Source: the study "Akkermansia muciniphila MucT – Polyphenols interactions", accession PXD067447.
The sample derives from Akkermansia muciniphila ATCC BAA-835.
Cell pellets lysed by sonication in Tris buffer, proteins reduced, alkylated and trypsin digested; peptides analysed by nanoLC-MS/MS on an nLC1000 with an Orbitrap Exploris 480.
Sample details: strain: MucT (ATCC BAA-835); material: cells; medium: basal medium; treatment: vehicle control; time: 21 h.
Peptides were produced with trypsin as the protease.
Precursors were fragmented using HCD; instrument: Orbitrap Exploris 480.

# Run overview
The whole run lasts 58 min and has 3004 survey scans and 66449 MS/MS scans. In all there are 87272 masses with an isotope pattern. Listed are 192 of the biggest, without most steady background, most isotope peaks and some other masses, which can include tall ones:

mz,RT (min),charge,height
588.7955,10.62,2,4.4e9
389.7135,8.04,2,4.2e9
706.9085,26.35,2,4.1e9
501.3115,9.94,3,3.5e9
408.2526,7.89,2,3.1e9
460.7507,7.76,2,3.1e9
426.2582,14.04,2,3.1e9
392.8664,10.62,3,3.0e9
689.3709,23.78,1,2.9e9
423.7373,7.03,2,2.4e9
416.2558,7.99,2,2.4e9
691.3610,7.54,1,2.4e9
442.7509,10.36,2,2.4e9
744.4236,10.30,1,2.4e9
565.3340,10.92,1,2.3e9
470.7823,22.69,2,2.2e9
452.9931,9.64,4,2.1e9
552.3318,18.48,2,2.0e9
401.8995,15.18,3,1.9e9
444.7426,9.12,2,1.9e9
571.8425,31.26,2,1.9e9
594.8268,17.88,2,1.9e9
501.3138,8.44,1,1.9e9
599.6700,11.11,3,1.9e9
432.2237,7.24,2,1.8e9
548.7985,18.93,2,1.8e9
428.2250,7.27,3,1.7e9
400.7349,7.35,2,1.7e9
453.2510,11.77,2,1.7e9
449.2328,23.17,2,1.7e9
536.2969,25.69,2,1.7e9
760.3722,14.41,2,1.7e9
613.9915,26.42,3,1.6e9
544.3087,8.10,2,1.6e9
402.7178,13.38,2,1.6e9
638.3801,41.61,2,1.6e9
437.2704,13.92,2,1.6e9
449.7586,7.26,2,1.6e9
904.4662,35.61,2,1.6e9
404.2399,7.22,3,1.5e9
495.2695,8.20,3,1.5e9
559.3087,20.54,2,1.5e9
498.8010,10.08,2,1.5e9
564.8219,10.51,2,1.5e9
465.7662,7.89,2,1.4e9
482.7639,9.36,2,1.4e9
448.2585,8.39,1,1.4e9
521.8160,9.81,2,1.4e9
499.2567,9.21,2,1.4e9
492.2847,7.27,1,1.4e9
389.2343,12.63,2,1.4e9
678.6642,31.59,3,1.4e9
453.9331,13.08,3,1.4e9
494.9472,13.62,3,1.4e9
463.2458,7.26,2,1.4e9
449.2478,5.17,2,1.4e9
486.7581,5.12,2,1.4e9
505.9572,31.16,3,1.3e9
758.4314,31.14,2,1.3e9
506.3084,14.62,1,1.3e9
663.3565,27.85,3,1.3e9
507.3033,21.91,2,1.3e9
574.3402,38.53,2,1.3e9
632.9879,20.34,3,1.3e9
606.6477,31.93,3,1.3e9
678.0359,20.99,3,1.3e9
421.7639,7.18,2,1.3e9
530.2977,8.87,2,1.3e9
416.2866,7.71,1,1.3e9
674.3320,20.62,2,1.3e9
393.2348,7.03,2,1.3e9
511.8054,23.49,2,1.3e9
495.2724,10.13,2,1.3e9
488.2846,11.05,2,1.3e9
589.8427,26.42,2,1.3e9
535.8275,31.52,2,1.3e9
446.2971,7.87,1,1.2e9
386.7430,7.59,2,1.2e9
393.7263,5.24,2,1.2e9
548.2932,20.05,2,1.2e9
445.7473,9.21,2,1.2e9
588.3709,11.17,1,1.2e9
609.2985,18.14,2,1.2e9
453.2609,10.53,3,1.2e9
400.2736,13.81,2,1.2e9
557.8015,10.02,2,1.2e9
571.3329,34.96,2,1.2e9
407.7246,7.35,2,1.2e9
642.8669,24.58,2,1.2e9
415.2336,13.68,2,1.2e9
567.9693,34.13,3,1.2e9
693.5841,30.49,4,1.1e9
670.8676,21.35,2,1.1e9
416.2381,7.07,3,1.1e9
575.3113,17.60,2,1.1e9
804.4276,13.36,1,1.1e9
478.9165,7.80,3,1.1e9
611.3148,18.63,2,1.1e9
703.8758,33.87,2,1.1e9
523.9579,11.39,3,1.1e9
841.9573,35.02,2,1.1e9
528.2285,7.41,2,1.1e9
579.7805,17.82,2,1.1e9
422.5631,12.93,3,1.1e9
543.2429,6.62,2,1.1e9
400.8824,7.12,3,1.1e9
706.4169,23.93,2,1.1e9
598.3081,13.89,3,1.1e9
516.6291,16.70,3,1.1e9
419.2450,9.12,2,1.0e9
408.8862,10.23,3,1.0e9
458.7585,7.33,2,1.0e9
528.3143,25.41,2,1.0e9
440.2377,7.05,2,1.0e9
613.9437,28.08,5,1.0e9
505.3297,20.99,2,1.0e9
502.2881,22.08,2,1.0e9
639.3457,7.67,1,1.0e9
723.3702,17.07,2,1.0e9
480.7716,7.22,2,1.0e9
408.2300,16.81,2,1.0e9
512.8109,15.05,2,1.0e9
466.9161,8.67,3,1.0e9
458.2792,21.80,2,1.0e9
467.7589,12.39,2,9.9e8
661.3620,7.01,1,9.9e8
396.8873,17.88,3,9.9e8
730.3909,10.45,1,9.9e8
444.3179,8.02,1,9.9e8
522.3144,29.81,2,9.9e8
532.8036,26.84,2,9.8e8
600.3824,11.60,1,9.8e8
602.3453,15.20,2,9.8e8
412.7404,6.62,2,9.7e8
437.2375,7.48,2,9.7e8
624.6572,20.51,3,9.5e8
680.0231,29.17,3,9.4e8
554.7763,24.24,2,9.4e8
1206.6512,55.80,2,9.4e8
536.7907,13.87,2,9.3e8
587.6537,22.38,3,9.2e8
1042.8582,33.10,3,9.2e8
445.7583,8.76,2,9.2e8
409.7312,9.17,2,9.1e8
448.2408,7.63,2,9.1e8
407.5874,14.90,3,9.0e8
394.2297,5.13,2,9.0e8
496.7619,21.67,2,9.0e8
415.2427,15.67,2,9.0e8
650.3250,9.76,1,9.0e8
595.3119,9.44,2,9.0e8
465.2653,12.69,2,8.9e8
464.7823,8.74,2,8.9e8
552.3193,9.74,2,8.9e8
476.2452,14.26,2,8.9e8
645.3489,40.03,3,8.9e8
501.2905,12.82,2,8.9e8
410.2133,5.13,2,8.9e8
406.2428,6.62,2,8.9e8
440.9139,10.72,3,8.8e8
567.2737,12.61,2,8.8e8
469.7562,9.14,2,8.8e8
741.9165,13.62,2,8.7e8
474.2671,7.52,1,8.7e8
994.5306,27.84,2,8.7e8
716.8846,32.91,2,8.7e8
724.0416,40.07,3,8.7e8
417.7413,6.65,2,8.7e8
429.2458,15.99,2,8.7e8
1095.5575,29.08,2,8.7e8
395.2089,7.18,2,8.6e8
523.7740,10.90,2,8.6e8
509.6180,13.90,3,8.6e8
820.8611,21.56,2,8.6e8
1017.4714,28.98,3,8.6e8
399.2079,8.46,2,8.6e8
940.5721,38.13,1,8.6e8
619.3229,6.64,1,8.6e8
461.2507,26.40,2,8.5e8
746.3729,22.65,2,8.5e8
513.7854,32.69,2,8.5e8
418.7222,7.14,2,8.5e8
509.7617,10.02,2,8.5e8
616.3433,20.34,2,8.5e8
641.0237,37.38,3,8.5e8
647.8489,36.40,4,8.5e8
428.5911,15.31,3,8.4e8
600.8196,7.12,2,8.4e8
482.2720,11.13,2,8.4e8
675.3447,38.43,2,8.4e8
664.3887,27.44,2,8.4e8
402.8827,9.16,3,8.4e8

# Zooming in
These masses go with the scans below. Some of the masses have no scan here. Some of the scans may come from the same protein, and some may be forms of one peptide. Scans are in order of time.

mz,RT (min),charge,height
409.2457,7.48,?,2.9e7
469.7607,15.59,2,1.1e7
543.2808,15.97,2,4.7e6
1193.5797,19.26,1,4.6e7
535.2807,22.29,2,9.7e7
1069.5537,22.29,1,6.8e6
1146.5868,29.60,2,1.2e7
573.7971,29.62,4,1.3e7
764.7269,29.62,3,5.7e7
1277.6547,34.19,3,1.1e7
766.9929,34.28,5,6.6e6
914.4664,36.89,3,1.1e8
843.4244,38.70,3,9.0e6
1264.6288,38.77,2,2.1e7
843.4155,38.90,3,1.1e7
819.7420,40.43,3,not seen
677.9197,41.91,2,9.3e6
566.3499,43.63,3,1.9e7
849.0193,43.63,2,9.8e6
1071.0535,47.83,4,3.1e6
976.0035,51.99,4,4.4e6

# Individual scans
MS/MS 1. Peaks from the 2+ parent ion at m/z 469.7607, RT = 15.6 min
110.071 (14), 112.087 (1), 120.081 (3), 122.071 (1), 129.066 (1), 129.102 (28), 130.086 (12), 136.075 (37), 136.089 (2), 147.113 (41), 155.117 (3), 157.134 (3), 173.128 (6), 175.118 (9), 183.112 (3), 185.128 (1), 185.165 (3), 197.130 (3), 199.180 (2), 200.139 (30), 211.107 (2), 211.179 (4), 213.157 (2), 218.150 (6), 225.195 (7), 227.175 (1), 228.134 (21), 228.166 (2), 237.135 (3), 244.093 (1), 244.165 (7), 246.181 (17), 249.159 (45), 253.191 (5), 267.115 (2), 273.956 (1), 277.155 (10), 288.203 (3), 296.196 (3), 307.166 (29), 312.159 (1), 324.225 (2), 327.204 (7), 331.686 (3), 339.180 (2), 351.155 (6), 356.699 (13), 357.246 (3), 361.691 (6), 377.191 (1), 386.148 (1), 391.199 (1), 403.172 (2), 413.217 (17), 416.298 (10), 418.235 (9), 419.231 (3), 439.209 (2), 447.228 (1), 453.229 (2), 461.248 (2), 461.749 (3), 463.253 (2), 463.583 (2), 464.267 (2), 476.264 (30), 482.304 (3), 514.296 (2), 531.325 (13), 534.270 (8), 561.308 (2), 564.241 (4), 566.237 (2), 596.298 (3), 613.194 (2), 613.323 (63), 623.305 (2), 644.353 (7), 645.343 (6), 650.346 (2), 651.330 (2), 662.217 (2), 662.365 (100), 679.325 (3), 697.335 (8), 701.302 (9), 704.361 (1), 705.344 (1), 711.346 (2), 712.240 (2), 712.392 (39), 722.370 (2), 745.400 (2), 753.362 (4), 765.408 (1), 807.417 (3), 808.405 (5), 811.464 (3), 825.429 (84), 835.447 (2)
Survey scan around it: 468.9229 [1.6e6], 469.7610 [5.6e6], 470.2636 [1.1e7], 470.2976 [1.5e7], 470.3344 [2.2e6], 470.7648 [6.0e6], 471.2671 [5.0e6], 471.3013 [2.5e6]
Assignment: IYMDRLK (high, 90%)
Annotated peaks:
Imm-R-NH3	112.087
y1-H2O	129.102
y1-NH3	130.086
Imm-Y	136.075
y1	147.113
a2	249.159
b2	277.155
y5++	331.686
y6++	413.217
y3	416.298
precursor-NH3++	461.248
y4-NH3	514.296
y4	531.325
int(YMDR)	566.237
y5-H2O	644.353
y5-NH3	645.343
a5	651.330
y5	662.365
b5	679.325
y6-H2O	807.417
y6-NH3	808.405
y6	825.429

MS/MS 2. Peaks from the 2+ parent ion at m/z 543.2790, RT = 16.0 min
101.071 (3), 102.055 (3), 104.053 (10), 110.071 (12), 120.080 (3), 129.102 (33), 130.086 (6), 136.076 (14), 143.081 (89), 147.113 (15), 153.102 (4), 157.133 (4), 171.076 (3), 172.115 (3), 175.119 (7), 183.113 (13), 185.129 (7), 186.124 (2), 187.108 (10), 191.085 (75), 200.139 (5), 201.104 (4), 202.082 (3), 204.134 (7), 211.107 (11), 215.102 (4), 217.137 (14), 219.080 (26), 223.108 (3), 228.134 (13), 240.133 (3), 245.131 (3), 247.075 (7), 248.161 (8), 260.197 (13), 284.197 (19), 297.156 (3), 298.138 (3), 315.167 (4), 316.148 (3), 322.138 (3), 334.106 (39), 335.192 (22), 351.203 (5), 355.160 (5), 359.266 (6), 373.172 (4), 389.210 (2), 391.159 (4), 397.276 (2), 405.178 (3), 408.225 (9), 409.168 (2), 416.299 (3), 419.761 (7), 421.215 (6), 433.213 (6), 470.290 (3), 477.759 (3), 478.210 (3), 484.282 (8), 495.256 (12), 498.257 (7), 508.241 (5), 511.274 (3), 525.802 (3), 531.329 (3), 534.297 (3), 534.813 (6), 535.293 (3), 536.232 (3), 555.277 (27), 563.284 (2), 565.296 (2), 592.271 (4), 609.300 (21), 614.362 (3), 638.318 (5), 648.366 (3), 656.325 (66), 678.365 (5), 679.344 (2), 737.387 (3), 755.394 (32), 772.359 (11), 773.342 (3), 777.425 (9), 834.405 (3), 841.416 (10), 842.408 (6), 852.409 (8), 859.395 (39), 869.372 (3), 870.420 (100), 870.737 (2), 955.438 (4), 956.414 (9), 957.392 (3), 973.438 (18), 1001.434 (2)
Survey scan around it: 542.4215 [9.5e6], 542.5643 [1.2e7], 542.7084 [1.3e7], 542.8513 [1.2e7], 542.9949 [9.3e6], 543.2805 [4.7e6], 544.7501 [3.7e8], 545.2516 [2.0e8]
Assignment: MLYM(+15.99)DKIR (high, 90%)
Annotated peaks:
Imm-M	104.053
Imm-Y	136.076
y1	175.119
a2	217.137
b2	245.131
b6-NH3++	391.159
y3	416.299
y6++	421.215
y7++	477.759
y4	531.329
y5-CH4SO	614.362
y5	678.365
y6-CH4SO	777.425
y6	841.416

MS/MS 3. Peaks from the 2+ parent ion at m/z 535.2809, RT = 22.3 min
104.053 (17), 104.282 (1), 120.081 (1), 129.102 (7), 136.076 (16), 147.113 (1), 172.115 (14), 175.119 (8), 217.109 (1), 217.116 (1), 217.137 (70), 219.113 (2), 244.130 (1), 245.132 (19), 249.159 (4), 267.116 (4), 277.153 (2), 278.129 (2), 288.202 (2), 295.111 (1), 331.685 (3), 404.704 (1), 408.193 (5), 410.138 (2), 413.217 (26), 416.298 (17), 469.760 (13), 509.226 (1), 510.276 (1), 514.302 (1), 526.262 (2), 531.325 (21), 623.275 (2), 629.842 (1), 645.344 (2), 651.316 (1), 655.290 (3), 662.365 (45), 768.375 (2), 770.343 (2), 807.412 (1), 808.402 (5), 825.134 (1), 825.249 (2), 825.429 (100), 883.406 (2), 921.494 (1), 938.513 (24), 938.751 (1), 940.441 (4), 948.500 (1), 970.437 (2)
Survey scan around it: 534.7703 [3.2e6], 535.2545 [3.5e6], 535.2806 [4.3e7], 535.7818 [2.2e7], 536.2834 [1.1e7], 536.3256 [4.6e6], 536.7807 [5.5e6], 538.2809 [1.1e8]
Relative to scan 2, the neutral mass is about 16.00 Da lighter. Recurring here: that scan's b2, y1, y3 and y4. Moved by the same mass, divided by the ion's charge: scan 2's y5 to 662.365, y6 to 825.429, y6++ to 413.217, y7++ to 469.760.
Assignment: MLYMDKIR (very high, 99%)
Annotated peaks:
Imm-M	104.053
Imm-Y	136.076
y1	175.119
a2	217.137
int(DK)	244.130
b2	245.132
int(LY-CO)	249.159
int(YM-CO)	267.116
int(LY)	277.153
y2	288.202
int(YM)	295.111
y5++	331.685
y6-NH3++	404.704
b3	408.193
int(YMD)	410.138
y6++	413.217
y3	416.298
y7++	469.760
y4-NH3	514.302
y4	531.325
y5-NH3	645.344
y5	662.365
y6-H2O	807.412
y6-NH3	808.402
y6	825.429
y7	938.513

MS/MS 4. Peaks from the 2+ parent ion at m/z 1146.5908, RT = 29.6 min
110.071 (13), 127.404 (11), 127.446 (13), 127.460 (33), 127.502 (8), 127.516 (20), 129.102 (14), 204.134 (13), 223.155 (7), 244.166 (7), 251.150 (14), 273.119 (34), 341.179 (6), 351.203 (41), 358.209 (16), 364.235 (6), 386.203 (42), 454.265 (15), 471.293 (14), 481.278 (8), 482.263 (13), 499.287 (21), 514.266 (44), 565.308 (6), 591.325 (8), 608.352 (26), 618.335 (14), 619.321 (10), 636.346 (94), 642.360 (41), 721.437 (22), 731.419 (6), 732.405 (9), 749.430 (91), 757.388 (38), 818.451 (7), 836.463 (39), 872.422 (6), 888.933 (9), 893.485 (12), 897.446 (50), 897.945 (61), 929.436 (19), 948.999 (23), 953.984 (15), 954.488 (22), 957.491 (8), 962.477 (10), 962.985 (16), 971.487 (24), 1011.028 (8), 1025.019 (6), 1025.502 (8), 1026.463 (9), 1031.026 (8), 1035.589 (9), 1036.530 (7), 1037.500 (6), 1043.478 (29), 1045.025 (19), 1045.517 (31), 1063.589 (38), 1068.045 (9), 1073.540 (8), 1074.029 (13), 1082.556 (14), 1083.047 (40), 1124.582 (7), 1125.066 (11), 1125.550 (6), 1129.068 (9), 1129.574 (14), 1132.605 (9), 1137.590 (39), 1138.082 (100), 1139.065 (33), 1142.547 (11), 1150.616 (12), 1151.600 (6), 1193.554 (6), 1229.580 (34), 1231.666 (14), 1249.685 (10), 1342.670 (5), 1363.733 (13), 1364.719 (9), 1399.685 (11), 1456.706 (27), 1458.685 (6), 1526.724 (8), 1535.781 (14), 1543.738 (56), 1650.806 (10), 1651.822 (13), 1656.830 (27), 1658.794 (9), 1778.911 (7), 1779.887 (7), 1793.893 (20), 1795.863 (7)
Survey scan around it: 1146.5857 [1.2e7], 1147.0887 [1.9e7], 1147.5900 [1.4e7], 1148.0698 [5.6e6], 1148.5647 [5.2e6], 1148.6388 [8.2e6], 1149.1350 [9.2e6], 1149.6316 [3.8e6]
Assignment: TGNLLHLSGGISVNGDDKYFGK (very high, 99%)
Annotated peaks:
Imm-H	110.071
y1-H2O	129.102
y2	204.134
int(LH-CO)	223.155
int(LH)	251.150
b3	273.119
y3	351.203
a4	358.209
int(LLH)	364.235
b4	386.203
a5	471.293
b5-H2O	481.278
b5-NH3	482.263
b5	499.287
y4	514.266
a6	608.352
b6-H2O	618.335
b6-NH3	619.321
b6	636.346
y5	642.360
a7	721.437
b7-H2O	731.419
b7-NH3	732.405
b7	749.430
y6	757.388
b8-H2O	818.451
b8	836.463
y7	872.422
y17-NH3++	888.933
b9	893.485
y17++	897.446
y17++ iso1	897.945
y8	929.436
y18++	953.984
y18++ iso1	954.488
b19-H2O++	962.477
b19-H2O++ iso1	962.985
b19++	971.487
a11	1035.589
y9	1043.478
b20++	1045.025
b20++ iso1	1045.517
b11	1063.589
b21++	1073.540
b12-H2O	1132.605
y10	1142.547
b12	1150.616
y11	1229.580
b13	1249.685
y12	1342.670
b14	1363.733
y13	1399.685
y14	1456.706
y15-NH3	1526.724
b16	1535.781
y15	1543.738
b17	1650.806
b17 iso1	1651.822
y16	1656.830
b18	1778.911
y17	1793.893

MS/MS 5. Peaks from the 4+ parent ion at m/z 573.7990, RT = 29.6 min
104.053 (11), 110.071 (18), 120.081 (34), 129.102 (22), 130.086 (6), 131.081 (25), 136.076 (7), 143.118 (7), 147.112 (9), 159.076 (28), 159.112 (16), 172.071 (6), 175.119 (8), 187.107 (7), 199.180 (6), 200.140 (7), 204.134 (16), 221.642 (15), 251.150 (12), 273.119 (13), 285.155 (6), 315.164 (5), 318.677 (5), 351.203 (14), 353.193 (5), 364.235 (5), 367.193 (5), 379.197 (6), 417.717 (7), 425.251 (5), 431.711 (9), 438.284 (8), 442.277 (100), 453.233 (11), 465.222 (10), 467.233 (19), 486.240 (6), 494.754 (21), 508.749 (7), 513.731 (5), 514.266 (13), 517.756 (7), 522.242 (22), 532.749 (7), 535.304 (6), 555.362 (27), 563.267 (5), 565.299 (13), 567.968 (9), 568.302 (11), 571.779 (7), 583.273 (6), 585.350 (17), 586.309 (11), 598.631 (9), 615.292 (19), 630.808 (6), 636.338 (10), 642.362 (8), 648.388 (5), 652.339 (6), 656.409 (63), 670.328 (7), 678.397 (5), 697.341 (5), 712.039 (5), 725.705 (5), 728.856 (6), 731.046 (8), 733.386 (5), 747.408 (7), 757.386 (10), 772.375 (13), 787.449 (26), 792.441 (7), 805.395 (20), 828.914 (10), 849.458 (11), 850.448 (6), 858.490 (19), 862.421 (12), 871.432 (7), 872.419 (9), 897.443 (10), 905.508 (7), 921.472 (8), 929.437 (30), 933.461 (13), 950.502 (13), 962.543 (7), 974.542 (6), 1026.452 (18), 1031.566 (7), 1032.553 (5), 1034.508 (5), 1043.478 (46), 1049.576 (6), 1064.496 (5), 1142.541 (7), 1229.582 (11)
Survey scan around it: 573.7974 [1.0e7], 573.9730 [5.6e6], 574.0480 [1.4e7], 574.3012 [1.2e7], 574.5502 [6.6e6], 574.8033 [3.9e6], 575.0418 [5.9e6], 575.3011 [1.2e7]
Same neutral mass as scan 4, at another charge and at about the same time. The peaks in common include scan 4's y5, y6, y7, y8, y9, y10, y11 and y17++.
Assignment: TGNLLHLSGGISVNGDDKYFGK (very high, 99%)
Annotated peaks:
Imm-H	110.071
Imm-F	120.081
y1-H2O	129.102
y1-NH3	130.086
a2	131.081
Imm-Y	136.076
y1	147.112
b2	159.076
int(GN)	172.071
y2-NH3	187.107
y2	204.134
int(LH)	251.150
b3	273.119
int(GNL)	285.155
int(LSGG)	315.164
b6++	318.677
y3	351.203
int(LLH)	364.235
y6++	379.197
y8++	465.222
y13+++	467.233
y14+++	486.240
y9-NH3++	513.731
y4	514.266
y9++	522.242
y10-NH3++	563.267
y10++	571.779
y17+++	598.631
y11++	615.292
y5	642.362
y20+++	712.039
y14++	728.856
y21+++	731.046
y6	757.386
y15++	772.375
y16++	828.914
y7	872.419
y17++	897.443
y8	929.437
b10	950.502
y9-NH3	1026.452
y9	1043.478
y10	1142.541
y11	1229.582
Likely interfering peptide: RWKDFEAMTLPVAR [z=3] - y1 175.119, y4 442.277, y5 555.362, b4 586.309, y6 656.409, y7 787.449, y8 858.490, b6 862.421, b7 933.461, b8 1064.496

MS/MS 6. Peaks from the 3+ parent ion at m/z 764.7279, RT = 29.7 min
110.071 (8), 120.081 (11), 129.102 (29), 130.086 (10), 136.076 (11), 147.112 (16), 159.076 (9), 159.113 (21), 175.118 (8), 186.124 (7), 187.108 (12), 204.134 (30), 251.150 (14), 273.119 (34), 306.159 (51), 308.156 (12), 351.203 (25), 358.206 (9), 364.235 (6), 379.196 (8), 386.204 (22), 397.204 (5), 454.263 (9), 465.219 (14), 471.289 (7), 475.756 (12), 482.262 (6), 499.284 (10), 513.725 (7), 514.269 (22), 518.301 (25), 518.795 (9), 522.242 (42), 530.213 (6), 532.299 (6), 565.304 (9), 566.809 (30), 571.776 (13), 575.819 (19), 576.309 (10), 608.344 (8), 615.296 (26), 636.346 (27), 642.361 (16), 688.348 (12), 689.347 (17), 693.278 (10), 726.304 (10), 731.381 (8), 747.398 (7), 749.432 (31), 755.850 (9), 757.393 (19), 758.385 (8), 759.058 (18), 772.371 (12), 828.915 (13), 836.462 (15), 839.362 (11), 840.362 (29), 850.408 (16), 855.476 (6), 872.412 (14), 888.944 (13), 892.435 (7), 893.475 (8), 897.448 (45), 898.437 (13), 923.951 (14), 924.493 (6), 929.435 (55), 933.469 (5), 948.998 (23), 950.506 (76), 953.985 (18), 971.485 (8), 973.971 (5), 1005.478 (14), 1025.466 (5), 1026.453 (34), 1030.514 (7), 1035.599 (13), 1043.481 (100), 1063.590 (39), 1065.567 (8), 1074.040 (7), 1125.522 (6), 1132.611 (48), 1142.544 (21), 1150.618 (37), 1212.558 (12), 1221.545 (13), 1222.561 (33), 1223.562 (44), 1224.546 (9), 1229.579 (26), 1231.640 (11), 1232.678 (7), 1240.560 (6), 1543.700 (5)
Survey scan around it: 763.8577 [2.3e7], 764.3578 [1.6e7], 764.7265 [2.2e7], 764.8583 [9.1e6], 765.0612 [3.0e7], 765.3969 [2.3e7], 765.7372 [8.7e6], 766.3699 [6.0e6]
Same neutral mass as scan 5, at another charge and at about the same time. Recurring here: scan 5's y9++, y10, y10++, y11, y11++, y15++, y16++ and y17++.
Assignment: TGNLLHLSGGISVNGDDKYFGK (very high, 99%)
Annotated peaks:
Imm-H	110.071
Imm-F	120.081
y1-H2O	129.102
y1-NH3	130.086
Imm-Y	136.076
y1	147.112
b2	159.076
y2-H2O	186.124
y2-NH3	187.108
y2	204.134
int(LH)	251.150
b3	273.119
y3	351.203
a4	358.206
int(LLH)	364.235
y6++	379.196
b4	386.204
y8++	465.219
a5	471.289
b10++	475.756
b5-NH3	482.262
b5	499.284
y9-NH3++	513.725
y4	514.269
y9++	522.242
b11++	532.299
b12-H2O++	566.809
y10++	571.776
b12++	575.819
y11++	615.296
b6	636.346
y5	642.361
b7	749.432
y6	757.393
precursor-NH3+++	759.058
y15++	772.371
y16++	828.915
b8	836.462
y7	872.412
b9	893.475
y17++	897.448
y8	929.435
b10-NH3	933.469
b10	950.506
y18++	953.985
b19++	971.485
y9-H2O	1025.466
y9-NH3	1026.453
a11	1035.599
y9	1043.481
b11	1063.590
y10-NH3	1125.522
b12-H2O	1132.611
y10	1142.544
b12	1150.618
y11-NH3	1212.558
y11	1229.579

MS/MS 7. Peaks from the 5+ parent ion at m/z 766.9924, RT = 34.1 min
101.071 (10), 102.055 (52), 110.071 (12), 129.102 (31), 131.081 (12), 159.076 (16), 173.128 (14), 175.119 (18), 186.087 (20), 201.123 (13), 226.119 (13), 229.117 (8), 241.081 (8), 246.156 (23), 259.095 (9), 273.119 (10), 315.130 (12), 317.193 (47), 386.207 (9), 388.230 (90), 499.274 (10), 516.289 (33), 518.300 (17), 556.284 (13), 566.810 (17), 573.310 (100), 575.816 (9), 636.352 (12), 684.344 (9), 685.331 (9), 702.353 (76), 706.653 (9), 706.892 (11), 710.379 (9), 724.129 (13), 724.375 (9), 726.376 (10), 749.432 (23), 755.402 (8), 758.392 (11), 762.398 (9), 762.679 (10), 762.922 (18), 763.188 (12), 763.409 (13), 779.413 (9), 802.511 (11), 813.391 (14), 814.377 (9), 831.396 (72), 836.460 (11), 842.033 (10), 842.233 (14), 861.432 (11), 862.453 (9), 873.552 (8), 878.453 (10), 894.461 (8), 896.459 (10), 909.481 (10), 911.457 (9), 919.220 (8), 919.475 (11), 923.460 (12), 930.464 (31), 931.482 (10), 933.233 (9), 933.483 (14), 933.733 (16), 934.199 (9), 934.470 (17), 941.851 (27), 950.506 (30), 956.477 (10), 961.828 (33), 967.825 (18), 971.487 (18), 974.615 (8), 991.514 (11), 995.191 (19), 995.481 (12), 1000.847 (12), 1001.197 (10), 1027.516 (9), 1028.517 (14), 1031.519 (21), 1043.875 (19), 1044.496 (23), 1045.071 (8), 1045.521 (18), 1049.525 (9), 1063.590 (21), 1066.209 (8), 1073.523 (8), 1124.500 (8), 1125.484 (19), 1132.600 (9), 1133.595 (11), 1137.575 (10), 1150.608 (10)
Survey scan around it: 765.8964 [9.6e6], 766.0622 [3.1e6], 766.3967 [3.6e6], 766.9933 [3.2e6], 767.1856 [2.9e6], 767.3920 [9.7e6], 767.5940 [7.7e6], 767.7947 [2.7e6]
Against scan 4, this peptide measures about 1538.76 Da heavier. Recurring here: scan 4's b4, b6, b7, b8, b11, b12, b19++ and b21++.
Assignment: TGNLLHLSGGISVNGDDKYFGKVGQELTVEEGQAAAR (high, 95%)
Annotated peaks:
Imm-Q	101.071
Imm-E	102.055
Imm-H	110.071
a2	131.081
b2	159.076
int(LS-CO)	173.128
y1	175.119
int(GQ)	186.087
int(LS)	201.123
int(VE)	229.117
y2	246.156
b3	273.119
int(GQE)	315.130
y3	317.193
b4	386.207
y4	388.230
y5	516.289
y6-NH3	556.284
b12-H2O++	566.810
y6	573.310
b12++	575.816
b6	636.352
y7-H2O	684.344
y7-NH3	685.331
y7	702.353
b7	749.432
y8-H2O	813.391
y8-NH3	814.377
y8	831.396
b8	836.460
y24+++	861.432
b26+++	896.459
y26+++	923.460
y9	930.464
b10-NH3	933.483
b10	950.506
b28+++	967.825
b19++	971.487
b29+++	1000.847
y10	1031.519
b30+++	1043.875
b11	1063.590
b21++	1073.523
b12-H2O	1132.600
b12-NH3	1133.595
b22++	1137.575
b12	1150.608

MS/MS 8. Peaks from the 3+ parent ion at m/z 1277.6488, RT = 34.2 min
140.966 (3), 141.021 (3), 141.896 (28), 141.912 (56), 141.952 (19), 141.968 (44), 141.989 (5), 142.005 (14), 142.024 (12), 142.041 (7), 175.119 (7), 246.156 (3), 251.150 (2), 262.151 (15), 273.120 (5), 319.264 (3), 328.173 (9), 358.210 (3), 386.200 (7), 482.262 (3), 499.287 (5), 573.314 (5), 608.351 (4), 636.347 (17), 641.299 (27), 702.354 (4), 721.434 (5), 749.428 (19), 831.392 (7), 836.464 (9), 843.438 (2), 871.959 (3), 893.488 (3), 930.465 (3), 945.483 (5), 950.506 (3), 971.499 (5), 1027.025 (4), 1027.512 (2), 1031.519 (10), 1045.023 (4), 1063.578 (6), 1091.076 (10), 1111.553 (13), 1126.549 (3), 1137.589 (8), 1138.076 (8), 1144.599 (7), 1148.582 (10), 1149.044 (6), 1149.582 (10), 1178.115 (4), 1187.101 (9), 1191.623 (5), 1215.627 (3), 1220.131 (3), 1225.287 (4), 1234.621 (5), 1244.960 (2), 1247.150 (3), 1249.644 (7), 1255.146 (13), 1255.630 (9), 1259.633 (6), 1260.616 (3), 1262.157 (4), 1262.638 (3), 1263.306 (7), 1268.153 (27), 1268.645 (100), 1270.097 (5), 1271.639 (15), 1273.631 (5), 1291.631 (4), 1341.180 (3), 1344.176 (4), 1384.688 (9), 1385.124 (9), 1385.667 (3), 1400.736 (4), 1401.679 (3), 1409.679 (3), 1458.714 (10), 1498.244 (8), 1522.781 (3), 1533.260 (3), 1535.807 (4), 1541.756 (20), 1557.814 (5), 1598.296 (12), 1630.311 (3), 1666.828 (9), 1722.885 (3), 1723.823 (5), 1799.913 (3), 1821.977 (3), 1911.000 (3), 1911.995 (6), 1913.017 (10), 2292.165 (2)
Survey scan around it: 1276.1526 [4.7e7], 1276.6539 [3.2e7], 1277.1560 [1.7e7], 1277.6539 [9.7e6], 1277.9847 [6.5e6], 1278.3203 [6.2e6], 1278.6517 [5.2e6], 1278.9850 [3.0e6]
The same neutral mass as scan 7, in a different charge state and at about the same time. Recurring here: scan 7's b22++, y1, y2, y6, y7, y8, y9 and y10.
Assignment: TGNLLHLSGGISVNGDDKYFGKVGQELTVEEGQAAAR (very high, 99%)
Annotated peaks:
y1	175.119
y2	246.156
b3	273.120
a4	358.210
b4	386.200
b5-NH3	482.262
b5	499.287
y6	573.314
a6	608.351
b6	636.347
y7	702.354
a7	721.434
b7	749.428
y8	831.392
b8	836.464
y16++	843.438
y17++	871.959
b9	893.488
y9	930.465
y18++	945.483
b10	950.506
b19++	971.499
y19++	1027.025
y10	1031.519
b20++	1045.023
b11	1063.578
y20++	1091.076
b22++	1137.589
y11	1144.599
y21++	1148.582
b23-H2O++	1178.115
b23++	1187.101
b24++	1215.627
y23++	1234.621
y12-H2O	1255.630
precursor-H2O+++	1271.639
y12	1273.631
y24++	1291.631
y25++	1341.180
b26++	1344.176
y26++	1384.688
b27++	1400.736
y13	1401.679
y14	1458.714
y29++	1498.244
y30-NH3++	1533.260
b16	1535.807
y30++	1541.756
y15	1557.814
y31++	1598.296
y32++	1666.828

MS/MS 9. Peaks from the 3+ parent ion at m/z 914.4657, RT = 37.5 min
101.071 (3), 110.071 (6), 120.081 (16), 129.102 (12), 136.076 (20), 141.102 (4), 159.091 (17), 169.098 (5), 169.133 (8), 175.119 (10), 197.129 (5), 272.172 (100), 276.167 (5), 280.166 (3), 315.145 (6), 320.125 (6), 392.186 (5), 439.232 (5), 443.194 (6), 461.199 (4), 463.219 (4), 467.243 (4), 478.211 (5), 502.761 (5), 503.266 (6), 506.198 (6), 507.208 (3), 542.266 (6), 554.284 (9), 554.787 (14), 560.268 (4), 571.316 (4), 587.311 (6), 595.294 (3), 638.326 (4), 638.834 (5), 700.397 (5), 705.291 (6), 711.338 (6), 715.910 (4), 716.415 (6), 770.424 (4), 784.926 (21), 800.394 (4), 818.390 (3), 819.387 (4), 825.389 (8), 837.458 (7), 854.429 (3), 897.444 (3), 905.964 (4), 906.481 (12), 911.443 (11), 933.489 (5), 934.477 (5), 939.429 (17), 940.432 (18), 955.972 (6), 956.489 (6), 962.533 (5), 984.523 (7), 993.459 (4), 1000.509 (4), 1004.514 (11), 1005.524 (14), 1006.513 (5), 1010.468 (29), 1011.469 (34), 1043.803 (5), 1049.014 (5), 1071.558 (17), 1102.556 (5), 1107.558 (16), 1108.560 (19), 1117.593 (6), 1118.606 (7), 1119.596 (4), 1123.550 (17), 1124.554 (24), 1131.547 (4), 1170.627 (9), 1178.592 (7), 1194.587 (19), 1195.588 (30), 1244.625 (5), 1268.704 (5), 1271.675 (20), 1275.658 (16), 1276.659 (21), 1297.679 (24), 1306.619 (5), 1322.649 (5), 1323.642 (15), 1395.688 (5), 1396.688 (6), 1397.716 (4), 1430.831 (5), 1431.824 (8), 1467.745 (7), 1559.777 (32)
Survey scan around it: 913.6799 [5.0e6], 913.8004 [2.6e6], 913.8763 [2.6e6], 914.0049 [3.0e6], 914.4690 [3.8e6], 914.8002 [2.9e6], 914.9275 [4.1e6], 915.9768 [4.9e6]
Assignment: QRLSDLGYAIYDAPAPVGSYVQCVR (very high, 98%)
Annotated peaks:
a1	101.071
Imm-Y	136.076
y1	175.119
b8++	467.243
b9++	502.761
y10++	554.284
y12++	638.326
b7	770.424
y7	854.429
y8	911.443
b8	933.489
b9	1004.514
b9 iso1	1005.524
y20++	1071.558
y10	1107.558
y10 iso1	1108.560
b10	1117.593
b10 iso1	1118.606
y11	1178.592
y12	1275.658
y12 iso1	1276.659
b12	1395.688
b12 iso1	1396.688
Likely interfering peptide: GDFWQALANNGNTYTR [z=2] - y2 276.167, b3 320.125, y3 439.232, y6 711.338, y7 825.389, y8 939.429, y9 1010.468, y10 1123.550, y11 1194.587, y12 1322.649

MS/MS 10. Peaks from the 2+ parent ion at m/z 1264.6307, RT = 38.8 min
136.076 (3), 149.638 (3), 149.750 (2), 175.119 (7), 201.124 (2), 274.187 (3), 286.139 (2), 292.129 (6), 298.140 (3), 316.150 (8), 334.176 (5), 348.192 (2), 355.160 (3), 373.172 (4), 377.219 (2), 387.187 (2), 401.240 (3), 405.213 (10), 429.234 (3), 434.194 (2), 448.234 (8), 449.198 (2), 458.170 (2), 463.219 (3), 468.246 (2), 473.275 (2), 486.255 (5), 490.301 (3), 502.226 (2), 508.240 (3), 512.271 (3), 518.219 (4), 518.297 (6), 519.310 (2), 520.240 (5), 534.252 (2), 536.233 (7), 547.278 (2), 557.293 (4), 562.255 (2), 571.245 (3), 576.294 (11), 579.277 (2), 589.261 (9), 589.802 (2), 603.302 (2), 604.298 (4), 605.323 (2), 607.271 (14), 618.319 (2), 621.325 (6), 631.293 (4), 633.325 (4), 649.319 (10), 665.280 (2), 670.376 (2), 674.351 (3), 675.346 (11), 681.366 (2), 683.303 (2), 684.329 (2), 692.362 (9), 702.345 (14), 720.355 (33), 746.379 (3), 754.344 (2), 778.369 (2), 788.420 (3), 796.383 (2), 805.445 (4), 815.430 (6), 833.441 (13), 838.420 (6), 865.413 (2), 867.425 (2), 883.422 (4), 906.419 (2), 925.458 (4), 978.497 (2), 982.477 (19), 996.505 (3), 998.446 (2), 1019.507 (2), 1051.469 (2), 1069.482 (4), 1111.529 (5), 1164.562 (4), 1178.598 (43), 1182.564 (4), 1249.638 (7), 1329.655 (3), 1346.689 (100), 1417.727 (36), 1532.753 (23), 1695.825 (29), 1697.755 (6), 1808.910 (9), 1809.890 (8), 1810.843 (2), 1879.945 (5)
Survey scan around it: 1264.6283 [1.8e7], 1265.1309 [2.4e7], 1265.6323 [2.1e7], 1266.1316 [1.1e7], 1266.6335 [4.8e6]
Relative to scan 9, this peptide measures about 213.13 Da lighter. Shared peaks include scan 9's y1. Shifted by that mass: scan 9's b8 to 720.355 (b7 here), b12 to 1182.564 (b11 here).
Assignment: LSDLGYAIYDAPAPVGSYVQC(+71.04)VR (high, 90%)
Annotated peaks:
Imm-Y	136.076
y1	175.119
b2	201.124
y2	274.187
int(DLG)	286.139
int(GYA)	292.129
b3-H2O	298.140
b3	316.150
int(LGY)	334.176
int(YAI)	348.192
int(DAPA)	355.160
int(SDLG)	373.172
a4	401.240
int(LGYA)	405.213
b4	429.234
y3	448.234
int(AIYD)	463.219
b5-H2O	468.246
b5	486.255
y4	576.294
a6	621.325
b6	649.319
a7	692.362
b7-H2O	702.345
b7	720.355
a8	805.445
b8-H2O	815.430
b8	833.441
y6	838.420
y7	925.458
b9-H2O	978.497
y8	982.477
b9	996.505
b10	1111.529
y21++	1164.562
y10	1178.598
b11	1182.564
y11	1249.638
y12-NH3	1329.655
y12	1346.689
y13	1417.727
y14	1532.753
y15	1695.825
y16	1808.910
y17	1879.945

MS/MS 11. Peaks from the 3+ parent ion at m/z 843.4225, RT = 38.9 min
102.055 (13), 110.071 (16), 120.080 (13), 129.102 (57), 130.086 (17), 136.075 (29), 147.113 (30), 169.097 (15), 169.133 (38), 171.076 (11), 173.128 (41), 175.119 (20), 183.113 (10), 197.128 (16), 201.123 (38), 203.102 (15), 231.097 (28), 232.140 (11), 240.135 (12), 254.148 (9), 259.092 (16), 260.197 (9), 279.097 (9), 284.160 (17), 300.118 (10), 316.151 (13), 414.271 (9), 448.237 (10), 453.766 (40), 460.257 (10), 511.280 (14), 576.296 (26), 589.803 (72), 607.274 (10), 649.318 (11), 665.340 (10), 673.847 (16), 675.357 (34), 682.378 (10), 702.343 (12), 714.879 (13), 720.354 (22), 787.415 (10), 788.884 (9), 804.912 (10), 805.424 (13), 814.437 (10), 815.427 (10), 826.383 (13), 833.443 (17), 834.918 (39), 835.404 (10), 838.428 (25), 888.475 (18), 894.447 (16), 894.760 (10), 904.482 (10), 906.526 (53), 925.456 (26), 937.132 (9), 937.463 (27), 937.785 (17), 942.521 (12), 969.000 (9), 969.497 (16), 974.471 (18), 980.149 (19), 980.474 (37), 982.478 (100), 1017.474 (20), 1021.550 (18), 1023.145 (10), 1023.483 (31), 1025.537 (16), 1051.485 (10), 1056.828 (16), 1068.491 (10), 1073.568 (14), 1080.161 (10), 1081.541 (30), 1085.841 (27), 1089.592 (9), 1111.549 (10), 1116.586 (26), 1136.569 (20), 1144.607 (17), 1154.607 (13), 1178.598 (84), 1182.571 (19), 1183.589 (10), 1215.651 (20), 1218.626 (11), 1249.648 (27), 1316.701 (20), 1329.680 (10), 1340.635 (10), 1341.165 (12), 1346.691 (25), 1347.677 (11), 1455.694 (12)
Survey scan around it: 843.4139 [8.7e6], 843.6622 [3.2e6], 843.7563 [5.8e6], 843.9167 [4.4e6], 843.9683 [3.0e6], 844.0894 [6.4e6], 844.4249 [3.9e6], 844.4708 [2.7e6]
The same neutral mass as scan 10, at another charge and at about the same time. The peaks in common include that scan's y3, y4, y6, y7, y8, y10, y11 and y12.
Assignment: LSDLGYAIYDAPAPVGSYVQC(+71.04)VR (moderate, 75%)
Annotated peaks:
Imm-Y	136.075
a2	173.128
y1	175.119
b2-H2O	183.113
b2	201.123
int(APA)	240.135
int(PVG)	254.148
b3	316.151
y3	448.237
y4	576.296
y10++	589.803
b6	649.318
y12-NH3++	665.340
y12++	673.847
y5	675.357
b7-H2O	702.343
b7	720.354
b8-H2O	815.427
b8	833.443
y6	838.428
y7	925.456
y8	982.478
y9	1081.541
y10	1178.598
b11	1182.571
y11	1249.648
y12-NH3	1329.680
y12	1346.691

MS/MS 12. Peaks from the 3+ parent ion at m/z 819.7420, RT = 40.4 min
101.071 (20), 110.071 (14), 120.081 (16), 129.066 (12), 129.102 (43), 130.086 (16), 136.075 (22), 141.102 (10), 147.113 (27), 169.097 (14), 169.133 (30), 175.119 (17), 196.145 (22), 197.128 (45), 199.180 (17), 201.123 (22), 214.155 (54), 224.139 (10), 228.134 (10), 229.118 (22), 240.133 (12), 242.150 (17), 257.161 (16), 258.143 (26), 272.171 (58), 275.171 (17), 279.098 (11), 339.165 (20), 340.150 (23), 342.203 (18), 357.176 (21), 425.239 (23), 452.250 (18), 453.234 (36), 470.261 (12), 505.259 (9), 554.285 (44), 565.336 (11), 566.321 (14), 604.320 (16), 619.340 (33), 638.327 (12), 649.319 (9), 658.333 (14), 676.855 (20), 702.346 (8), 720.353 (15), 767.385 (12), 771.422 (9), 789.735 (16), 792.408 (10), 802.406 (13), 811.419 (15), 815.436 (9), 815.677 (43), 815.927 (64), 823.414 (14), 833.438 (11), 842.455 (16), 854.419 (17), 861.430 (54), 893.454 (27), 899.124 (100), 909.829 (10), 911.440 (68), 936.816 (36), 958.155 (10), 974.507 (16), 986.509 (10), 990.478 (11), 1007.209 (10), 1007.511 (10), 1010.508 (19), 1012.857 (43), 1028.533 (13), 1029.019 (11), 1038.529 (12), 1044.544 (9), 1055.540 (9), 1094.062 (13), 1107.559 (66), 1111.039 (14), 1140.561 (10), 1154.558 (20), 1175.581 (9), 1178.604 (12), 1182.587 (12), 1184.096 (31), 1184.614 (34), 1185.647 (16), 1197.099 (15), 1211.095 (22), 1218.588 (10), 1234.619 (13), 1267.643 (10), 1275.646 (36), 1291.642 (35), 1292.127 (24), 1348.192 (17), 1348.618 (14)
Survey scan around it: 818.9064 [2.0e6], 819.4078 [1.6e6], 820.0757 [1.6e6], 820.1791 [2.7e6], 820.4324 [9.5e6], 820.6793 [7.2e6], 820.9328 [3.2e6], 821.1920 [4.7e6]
Against scan 10, this peptide measures about 71.04 Da lighter. Recurring here: that scan's b2, b6, b7, b8 and y1. Shifted by that mass: that scan's y4 to 505.259, y6 to 767.385, y7 to 854.419, y8 to 911.440, y10 to 1107.559.
Assignment: LSDLGYAIYDAPAPVGSYVQCVR (very high, 99%)
Annotated peaks:
Imm-Q	101.071
Imm-Y	136.075
y1	175.119
b2	201.123
int(APA)	240.133
y2-NH3	257.161
y4	505.259
y10++	554.285
y5	604.320
y12++	638.327
b6	649.319
b7-H2O	702.346
b7	720.353
y6	767.385
b8-H2O	815.436
b8	833.438
y7	854.419
y8	911.440
y9	1010.508
y10	1107.559
y11	1178.604
y12	1275.646

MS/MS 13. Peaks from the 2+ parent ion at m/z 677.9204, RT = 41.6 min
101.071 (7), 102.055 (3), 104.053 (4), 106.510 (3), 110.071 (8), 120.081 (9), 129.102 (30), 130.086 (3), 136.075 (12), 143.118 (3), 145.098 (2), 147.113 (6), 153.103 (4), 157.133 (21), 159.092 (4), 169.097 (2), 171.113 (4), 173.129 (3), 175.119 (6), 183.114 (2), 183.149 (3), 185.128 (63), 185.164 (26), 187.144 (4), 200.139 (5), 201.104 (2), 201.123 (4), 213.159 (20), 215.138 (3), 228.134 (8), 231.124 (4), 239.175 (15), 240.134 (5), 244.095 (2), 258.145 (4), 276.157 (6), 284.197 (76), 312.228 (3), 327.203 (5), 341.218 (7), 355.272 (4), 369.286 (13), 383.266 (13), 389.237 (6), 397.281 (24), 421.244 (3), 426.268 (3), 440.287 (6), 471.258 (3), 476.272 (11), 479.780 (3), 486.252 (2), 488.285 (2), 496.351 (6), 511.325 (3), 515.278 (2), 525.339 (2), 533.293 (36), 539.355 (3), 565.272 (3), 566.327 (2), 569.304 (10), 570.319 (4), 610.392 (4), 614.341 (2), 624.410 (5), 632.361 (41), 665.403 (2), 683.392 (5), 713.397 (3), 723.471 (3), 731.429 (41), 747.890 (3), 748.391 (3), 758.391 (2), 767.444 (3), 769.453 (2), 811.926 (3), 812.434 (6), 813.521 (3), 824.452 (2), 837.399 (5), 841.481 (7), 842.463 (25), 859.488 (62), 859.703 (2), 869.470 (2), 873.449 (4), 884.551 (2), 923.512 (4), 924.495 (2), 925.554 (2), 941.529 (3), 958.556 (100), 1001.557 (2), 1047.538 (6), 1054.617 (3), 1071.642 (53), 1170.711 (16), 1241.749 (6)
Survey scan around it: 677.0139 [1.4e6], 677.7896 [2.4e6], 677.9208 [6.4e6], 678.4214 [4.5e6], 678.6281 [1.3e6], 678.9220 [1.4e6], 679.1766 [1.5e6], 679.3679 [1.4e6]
Assignment: LAVIVQVVGSLEK (very high, 99%)
Annotated peaks:
Imm-Q	101.071
Imm-E	102.055
y1-H2O	129.102
y1-NH3	130.086
int(AV-CO)	143.118
y1	147.113
a2	157.133
int(AV)	171.113
int(SL-CO)	173.129
int(SL-H2O)	183.114
b2	185.128
int(VI-CO)	185.164
int(VQ-CO)	200.139
int(SL)	201.123
int(VI)	213.159
int(VQ)	228.134
y2-H2O	258.145
y2	276.157
b3	284.197
int(VIV)	312.228
int(VQV)	327.203
int(IVQ)	341.218
a4	369.286
int(AVIV)	383.266
y3	389.237
b4	397.281
y8-H2O++	421.244
int(VQVV)	426.268
int(VIVQ)	440.287
y4	476.272
y9++	479.780
b5	496.351
y5-H2O	515.278
y5	533.293
b6	624.410
y6	632.361
b7	723.471
y7	731.429
y8-H2O	841.481
y8-NH3	842.463
y8	859.488
y9-NH3	941.529
y9	958.556
y10-NH3	1054.617
y10	1071.642
y11	1170.711
y12	1241.749

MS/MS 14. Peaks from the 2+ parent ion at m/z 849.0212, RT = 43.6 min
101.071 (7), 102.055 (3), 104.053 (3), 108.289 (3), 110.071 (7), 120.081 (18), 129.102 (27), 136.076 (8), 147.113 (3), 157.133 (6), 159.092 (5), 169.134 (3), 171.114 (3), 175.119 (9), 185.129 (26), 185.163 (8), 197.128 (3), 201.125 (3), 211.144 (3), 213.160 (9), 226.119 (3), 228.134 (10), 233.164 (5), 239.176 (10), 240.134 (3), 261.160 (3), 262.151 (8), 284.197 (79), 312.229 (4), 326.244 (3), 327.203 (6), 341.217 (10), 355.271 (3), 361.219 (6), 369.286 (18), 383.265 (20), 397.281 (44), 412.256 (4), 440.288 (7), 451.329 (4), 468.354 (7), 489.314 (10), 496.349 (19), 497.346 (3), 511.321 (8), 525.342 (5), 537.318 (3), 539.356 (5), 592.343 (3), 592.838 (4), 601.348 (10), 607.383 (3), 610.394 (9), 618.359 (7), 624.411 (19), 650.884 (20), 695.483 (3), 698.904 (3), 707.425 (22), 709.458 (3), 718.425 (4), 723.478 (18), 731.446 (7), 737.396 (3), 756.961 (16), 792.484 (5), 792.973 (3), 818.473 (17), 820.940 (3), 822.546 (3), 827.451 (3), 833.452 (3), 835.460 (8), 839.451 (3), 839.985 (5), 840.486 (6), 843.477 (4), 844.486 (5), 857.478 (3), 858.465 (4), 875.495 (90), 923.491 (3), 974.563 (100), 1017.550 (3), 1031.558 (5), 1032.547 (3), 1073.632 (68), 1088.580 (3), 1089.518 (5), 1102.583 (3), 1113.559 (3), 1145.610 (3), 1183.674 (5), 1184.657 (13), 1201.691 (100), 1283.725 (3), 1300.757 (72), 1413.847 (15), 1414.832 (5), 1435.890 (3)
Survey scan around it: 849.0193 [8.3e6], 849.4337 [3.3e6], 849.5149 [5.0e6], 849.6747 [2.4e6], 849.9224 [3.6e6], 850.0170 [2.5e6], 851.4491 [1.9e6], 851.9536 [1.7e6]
Compared with scan 13, the neutral mass is about 342.20 Da heavier. The peaks in common include that scan's b2, b3, b4, b5, b6 and b7. Shifted by that mass: that scan's y1 to 489.314 (y4 here), y2 to 618.359 (y5 here), y3 to 731.446 (y6 here), y4 to 818.473 (y7 here), y5 to 875.495 (y8 here).
Assignment: LAVIVQVVGSLEKVSR (very high, 99%)
Annotated peaks:
Imm-Q	101.071
Imm-E	102.055
a2	157.133
int(AV)	171.114
y1	175.119
b2	185.129
int(VI-CO)	185.163
int(SL)	201.125
int(VI)	213.160
int(VQ)	228.134
y2	262.151
b3	284.197
int(VIV)	312.229
int(VQV)	327.203
int(IVQ)	341.217
y3	361.219
a4	369.286
int(AVIV)	383.265
b4	397.281
int(VIVQ)	440.288
a5	468.354
y4	489.314
b5	496.349
y10++	537.318
y11-H2O++	592.343
y11-NH3++	592.838
y11++	601.348
b6-NH3	607.383
y5	618.359
b6	624.411
y12++	650.884
a7	695.483
y13++	707.425
b7	723.478
y6	731.446
y14++	756.961
y15++	792.484
y7	818.473
b8	822.546
y8-H2O	857.478
y8-NH3	858.465
y8	875.495
y9	974.563
y10	1073.632
y11-H2O	1183.674
y11-NH3	1184.657
y11	1201.691
y12-NH3	1283.725
y12	1300.757
y13	1413.847
b14	1435.890

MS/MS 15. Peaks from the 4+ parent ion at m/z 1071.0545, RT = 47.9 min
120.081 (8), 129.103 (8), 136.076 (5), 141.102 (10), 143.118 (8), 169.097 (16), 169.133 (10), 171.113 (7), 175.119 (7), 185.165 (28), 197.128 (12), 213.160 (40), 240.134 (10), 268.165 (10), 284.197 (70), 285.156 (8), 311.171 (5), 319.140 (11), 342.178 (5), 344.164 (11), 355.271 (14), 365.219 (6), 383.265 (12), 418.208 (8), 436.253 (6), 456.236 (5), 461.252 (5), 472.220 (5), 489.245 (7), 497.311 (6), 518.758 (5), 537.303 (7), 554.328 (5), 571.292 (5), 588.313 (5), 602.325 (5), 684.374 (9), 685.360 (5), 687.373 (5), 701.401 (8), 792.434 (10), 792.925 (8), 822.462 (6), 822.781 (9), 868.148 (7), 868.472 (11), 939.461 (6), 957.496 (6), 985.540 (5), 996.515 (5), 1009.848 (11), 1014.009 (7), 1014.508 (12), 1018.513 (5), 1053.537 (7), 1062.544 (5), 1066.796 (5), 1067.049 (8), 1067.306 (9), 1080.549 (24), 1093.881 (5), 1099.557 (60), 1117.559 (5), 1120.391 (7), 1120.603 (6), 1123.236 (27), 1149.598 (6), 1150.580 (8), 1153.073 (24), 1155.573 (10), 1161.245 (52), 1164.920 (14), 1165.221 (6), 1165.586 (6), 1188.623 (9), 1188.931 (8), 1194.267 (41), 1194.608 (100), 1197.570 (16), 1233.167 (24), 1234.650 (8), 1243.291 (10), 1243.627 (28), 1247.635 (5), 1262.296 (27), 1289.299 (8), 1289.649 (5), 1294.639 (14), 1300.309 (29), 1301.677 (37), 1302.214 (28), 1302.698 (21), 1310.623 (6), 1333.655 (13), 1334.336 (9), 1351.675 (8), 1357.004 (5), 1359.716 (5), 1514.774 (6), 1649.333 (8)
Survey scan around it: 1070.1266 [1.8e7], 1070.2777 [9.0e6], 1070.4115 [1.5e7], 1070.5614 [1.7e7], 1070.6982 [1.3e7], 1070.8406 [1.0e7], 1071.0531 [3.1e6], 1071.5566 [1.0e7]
Assignment: IVAVNGFVNAGPDFYDHPKVLNGASDLLVEAFGEIGRHSR (high, 90%)
Annotated peaks:
Imm-F	120.081
Imm-Y	136.076
int(VA-CO)	143.118
int(VA)	171.113
y1	175.119
a2	185.165
b2	213.160
b3	284.197
int(AVN)	285.156
int(NGF)	319.140
int(AVNG)	342.178
a4	355.271
b4	383.265
int(VNGF)	418.208
y8++	456.236
b5	497.311
b6-NH3	537.303
b6	554.328
b7-NH3	684.374
b7	701.401
y14++	792.434
y23+++	822.462
y24+++	868.148
y18++	957.496
b10	985.540
y27+++	1009.848
y19++	1014.508
b20-NH3++	1062.544
precursor-NH3++++	1066.796
precursor-NH3++++ iso1	1067.049
precursor-NH3++++ iso2	1067.306
y29+++	1080.549
y30+++	1099.557
y21++	1120.603
y31+++	1123.236
y32+++	1161.245
y33+++	1194.267
y33+++ iso1	1194.608
y23++	1233.167
y34+++	1243.291
y34+++ iso1	1243.627
y35+++	1262.296
y36+++	1300.309
y24++	1301.677
y38+++	1357.004

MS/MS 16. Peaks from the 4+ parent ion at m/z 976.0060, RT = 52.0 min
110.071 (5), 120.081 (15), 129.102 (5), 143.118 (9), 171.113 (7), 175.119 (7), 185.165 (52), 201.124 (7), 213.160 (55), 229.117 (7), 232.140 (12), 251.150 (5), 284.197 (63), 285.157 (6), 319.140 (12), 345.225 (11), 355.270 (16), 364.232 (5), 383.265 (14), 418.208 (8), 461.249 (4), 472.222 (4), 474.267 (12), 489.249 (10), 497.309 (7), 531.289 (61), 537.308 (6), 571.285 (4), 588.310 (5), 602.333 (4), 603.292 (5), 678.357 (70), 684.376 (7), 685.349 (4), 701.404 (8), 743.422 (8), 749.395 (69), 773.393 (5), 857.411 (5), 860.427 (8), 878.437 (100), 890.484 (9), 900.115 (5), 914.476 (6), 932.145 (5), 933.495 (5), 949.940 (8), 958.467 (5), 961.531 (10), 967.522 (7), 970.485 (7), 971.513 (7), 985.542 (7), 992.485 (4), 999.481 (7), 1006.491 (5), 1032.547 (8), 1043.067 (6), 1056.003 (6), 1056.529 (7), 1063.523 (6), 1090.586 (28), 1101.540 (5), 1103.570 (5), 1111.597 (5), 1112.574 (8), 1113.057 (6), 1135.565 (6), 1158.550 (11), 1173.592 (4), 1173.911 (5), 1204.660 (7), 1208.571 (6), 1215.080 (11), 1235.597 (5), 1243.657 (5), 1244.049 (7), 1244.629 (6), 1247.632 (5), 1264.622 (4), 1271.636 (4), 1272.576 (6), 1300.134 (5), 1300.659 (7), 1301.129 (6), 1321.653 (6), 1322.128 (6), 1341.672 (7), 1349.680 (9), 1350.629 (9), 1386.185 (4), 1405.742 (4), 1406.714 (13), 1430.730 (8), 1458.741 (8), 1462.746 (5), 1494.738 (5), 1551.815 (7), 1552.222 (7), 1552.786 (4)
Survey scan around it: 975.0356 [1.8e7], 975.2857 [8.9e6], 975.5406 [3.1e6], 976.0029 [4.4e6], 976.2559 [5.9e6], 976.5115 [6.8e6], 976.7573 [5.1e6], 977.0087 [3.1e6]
Against scan 15, the neutral mass is about 380.19 Da lighter. Shared peaks include that scan's b2, b3, b4, b5, b7, b10 and y1. Shifted by that mass, divided by the ion's charge: that scan's y14++ to 602.333 (y11++ here), y23++ to 1043.067 (y20++ here), y24++ to 1111.597 (y21++ here), y35+++ to 1135.565 (y32+++ here), y36+++ to 1173.592 (y33+++ here).
Assignment: IVAVNGFVNAGPDFYDHPKVLNGASDLLVEAFGEIGR (very high, 99%)
Annotated peaks:
Imm-H	110.071
Imm-F	120.081
int(VA-CO)	143.118
int(VA)	171.113
y1	175.119
a2	185.165
int(DL-CO)	201.124
b2	213.160
int(DL)	229.117
y2	232.140
b3	284.197
int(AVN)	285.157
int(NGF)	319.140
y3	345.225
a4	355.270
b4	383.265
int(VNGF)	418.208
y4	474.267
y9++	489.249
b5	497.309
y5	531.289
b6-NH3	537.308
y11++	602.333
y6	678.357
b7-NH3	684.376
b7	701.404
y7	749.395
y8-H2O	860.427
y8	878.437
b26+++	900.115
precursor-H2O++++	971.513
b10	985.542
y20++	1043.067
y10	1090.586
y21++	1111.597
y32+++	1135.565
y33+++	1173.592
b26++	1349.680
y13	1405.742
y27++	1458.741
b28++	1462.746

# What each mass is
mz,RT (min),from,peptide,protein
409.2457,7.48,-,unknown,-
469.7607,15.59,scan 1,IYMDRLK,-
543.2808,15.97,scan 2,MLYM(+15.99)DKIR,Endoribonuclease L-PSP (B2UMG7)
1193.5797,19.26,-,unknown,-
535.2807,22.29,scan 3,MLYMDKIR,Endoribonuclease L-PSP (B2UMG7)
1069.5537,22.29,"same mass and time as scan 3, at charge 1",MLYMDKIR,Endoribonuclease L-PSP (B2UMG7)
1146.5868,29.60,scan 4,TGNLLHLSGGISVNGDDKYFGK,Endoribonuclease L-PSP (B2UMG7)
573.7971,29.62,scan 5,TGNLLHLSGGISVNGDDKYFGK,Endoribonuclease L-PSP (B2UMG7)
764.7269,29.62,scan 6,TGNLLHLSGGISVNGDDKYFGK,Endoribonuclease L-PSP (B2UMG7)
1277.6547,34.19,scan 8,TGNLLHLSGGISVNGDDKYFGKVGQELTVEEGQAAAR,Endoribonuclease L-PSP (B2UMG7)
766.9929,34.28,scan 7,TGNLLHLSGGISVNGDDKYFGKVGQELTVEEGQAAAR,Endoribonuclease L-PSP (B2UMG7)
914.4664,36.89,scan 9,QRLSDLGYAIYDAPAPVGSYVQCVR,Endoribonuclease L-PSP (B2UMG7)
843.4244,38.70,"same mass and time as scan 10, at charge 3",LSDLGYAIYDAPAPVGSYVQC(+71.04)VR,Endoribonuclease L-PSP (B2UMG7)
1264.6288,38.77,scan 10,LSDLGYAIYDAPAPVGSYVQC(+71.04)VR,Endoribonuclease L-PSP (B2UMG7)
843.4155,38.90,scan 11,LSDLGYAIYDAPAPVGSYVQC(+71.04)VR (uncertain),"Endoribonuclease L-PSP (B2UMG7), if the peptide is right"
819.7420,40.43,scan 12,LSDLGYAIYDAPAPVGSYVQCVR,Endoribonuclease L-PSP (B2UMG7)
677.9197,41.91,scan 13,LAVIVQVVGSLEK,Endoribonuclease L-PSP (B2UMG7)
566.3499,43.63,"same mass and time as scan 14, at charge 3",LAVIVQVVGSLEKVSR,Endoribonuclease L-PSP (B2UMG7)
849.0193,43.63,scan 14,LAVIVQVVGSLEKVSR,Endoribonuclease L-PSP (B2UMG7)
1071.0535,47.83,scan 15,IVAVNGFVNAGPDFYDHPKVLNGASDLLVEAFGEIGRHSR,Endoribonuclease L-PSP (B2UMG7)
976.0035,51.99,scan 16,IVAVNGFVNAGPDFYDHPKVLNGASDLLVEAFGEIGR,Endoribonuclease L-PSP (B2UMG7)

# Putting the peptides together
- Scans 2, 3, 4, 5, 6, 7, 8, 9, 10, 12, 13, 14, 15 and 16: 9 peptides of Endoribonuclease L-PSP (Amuc_1705, B2UMG7). These scans cover residues 1-70 and 77-132 of its 156 residues. Scan 11 may belong here too.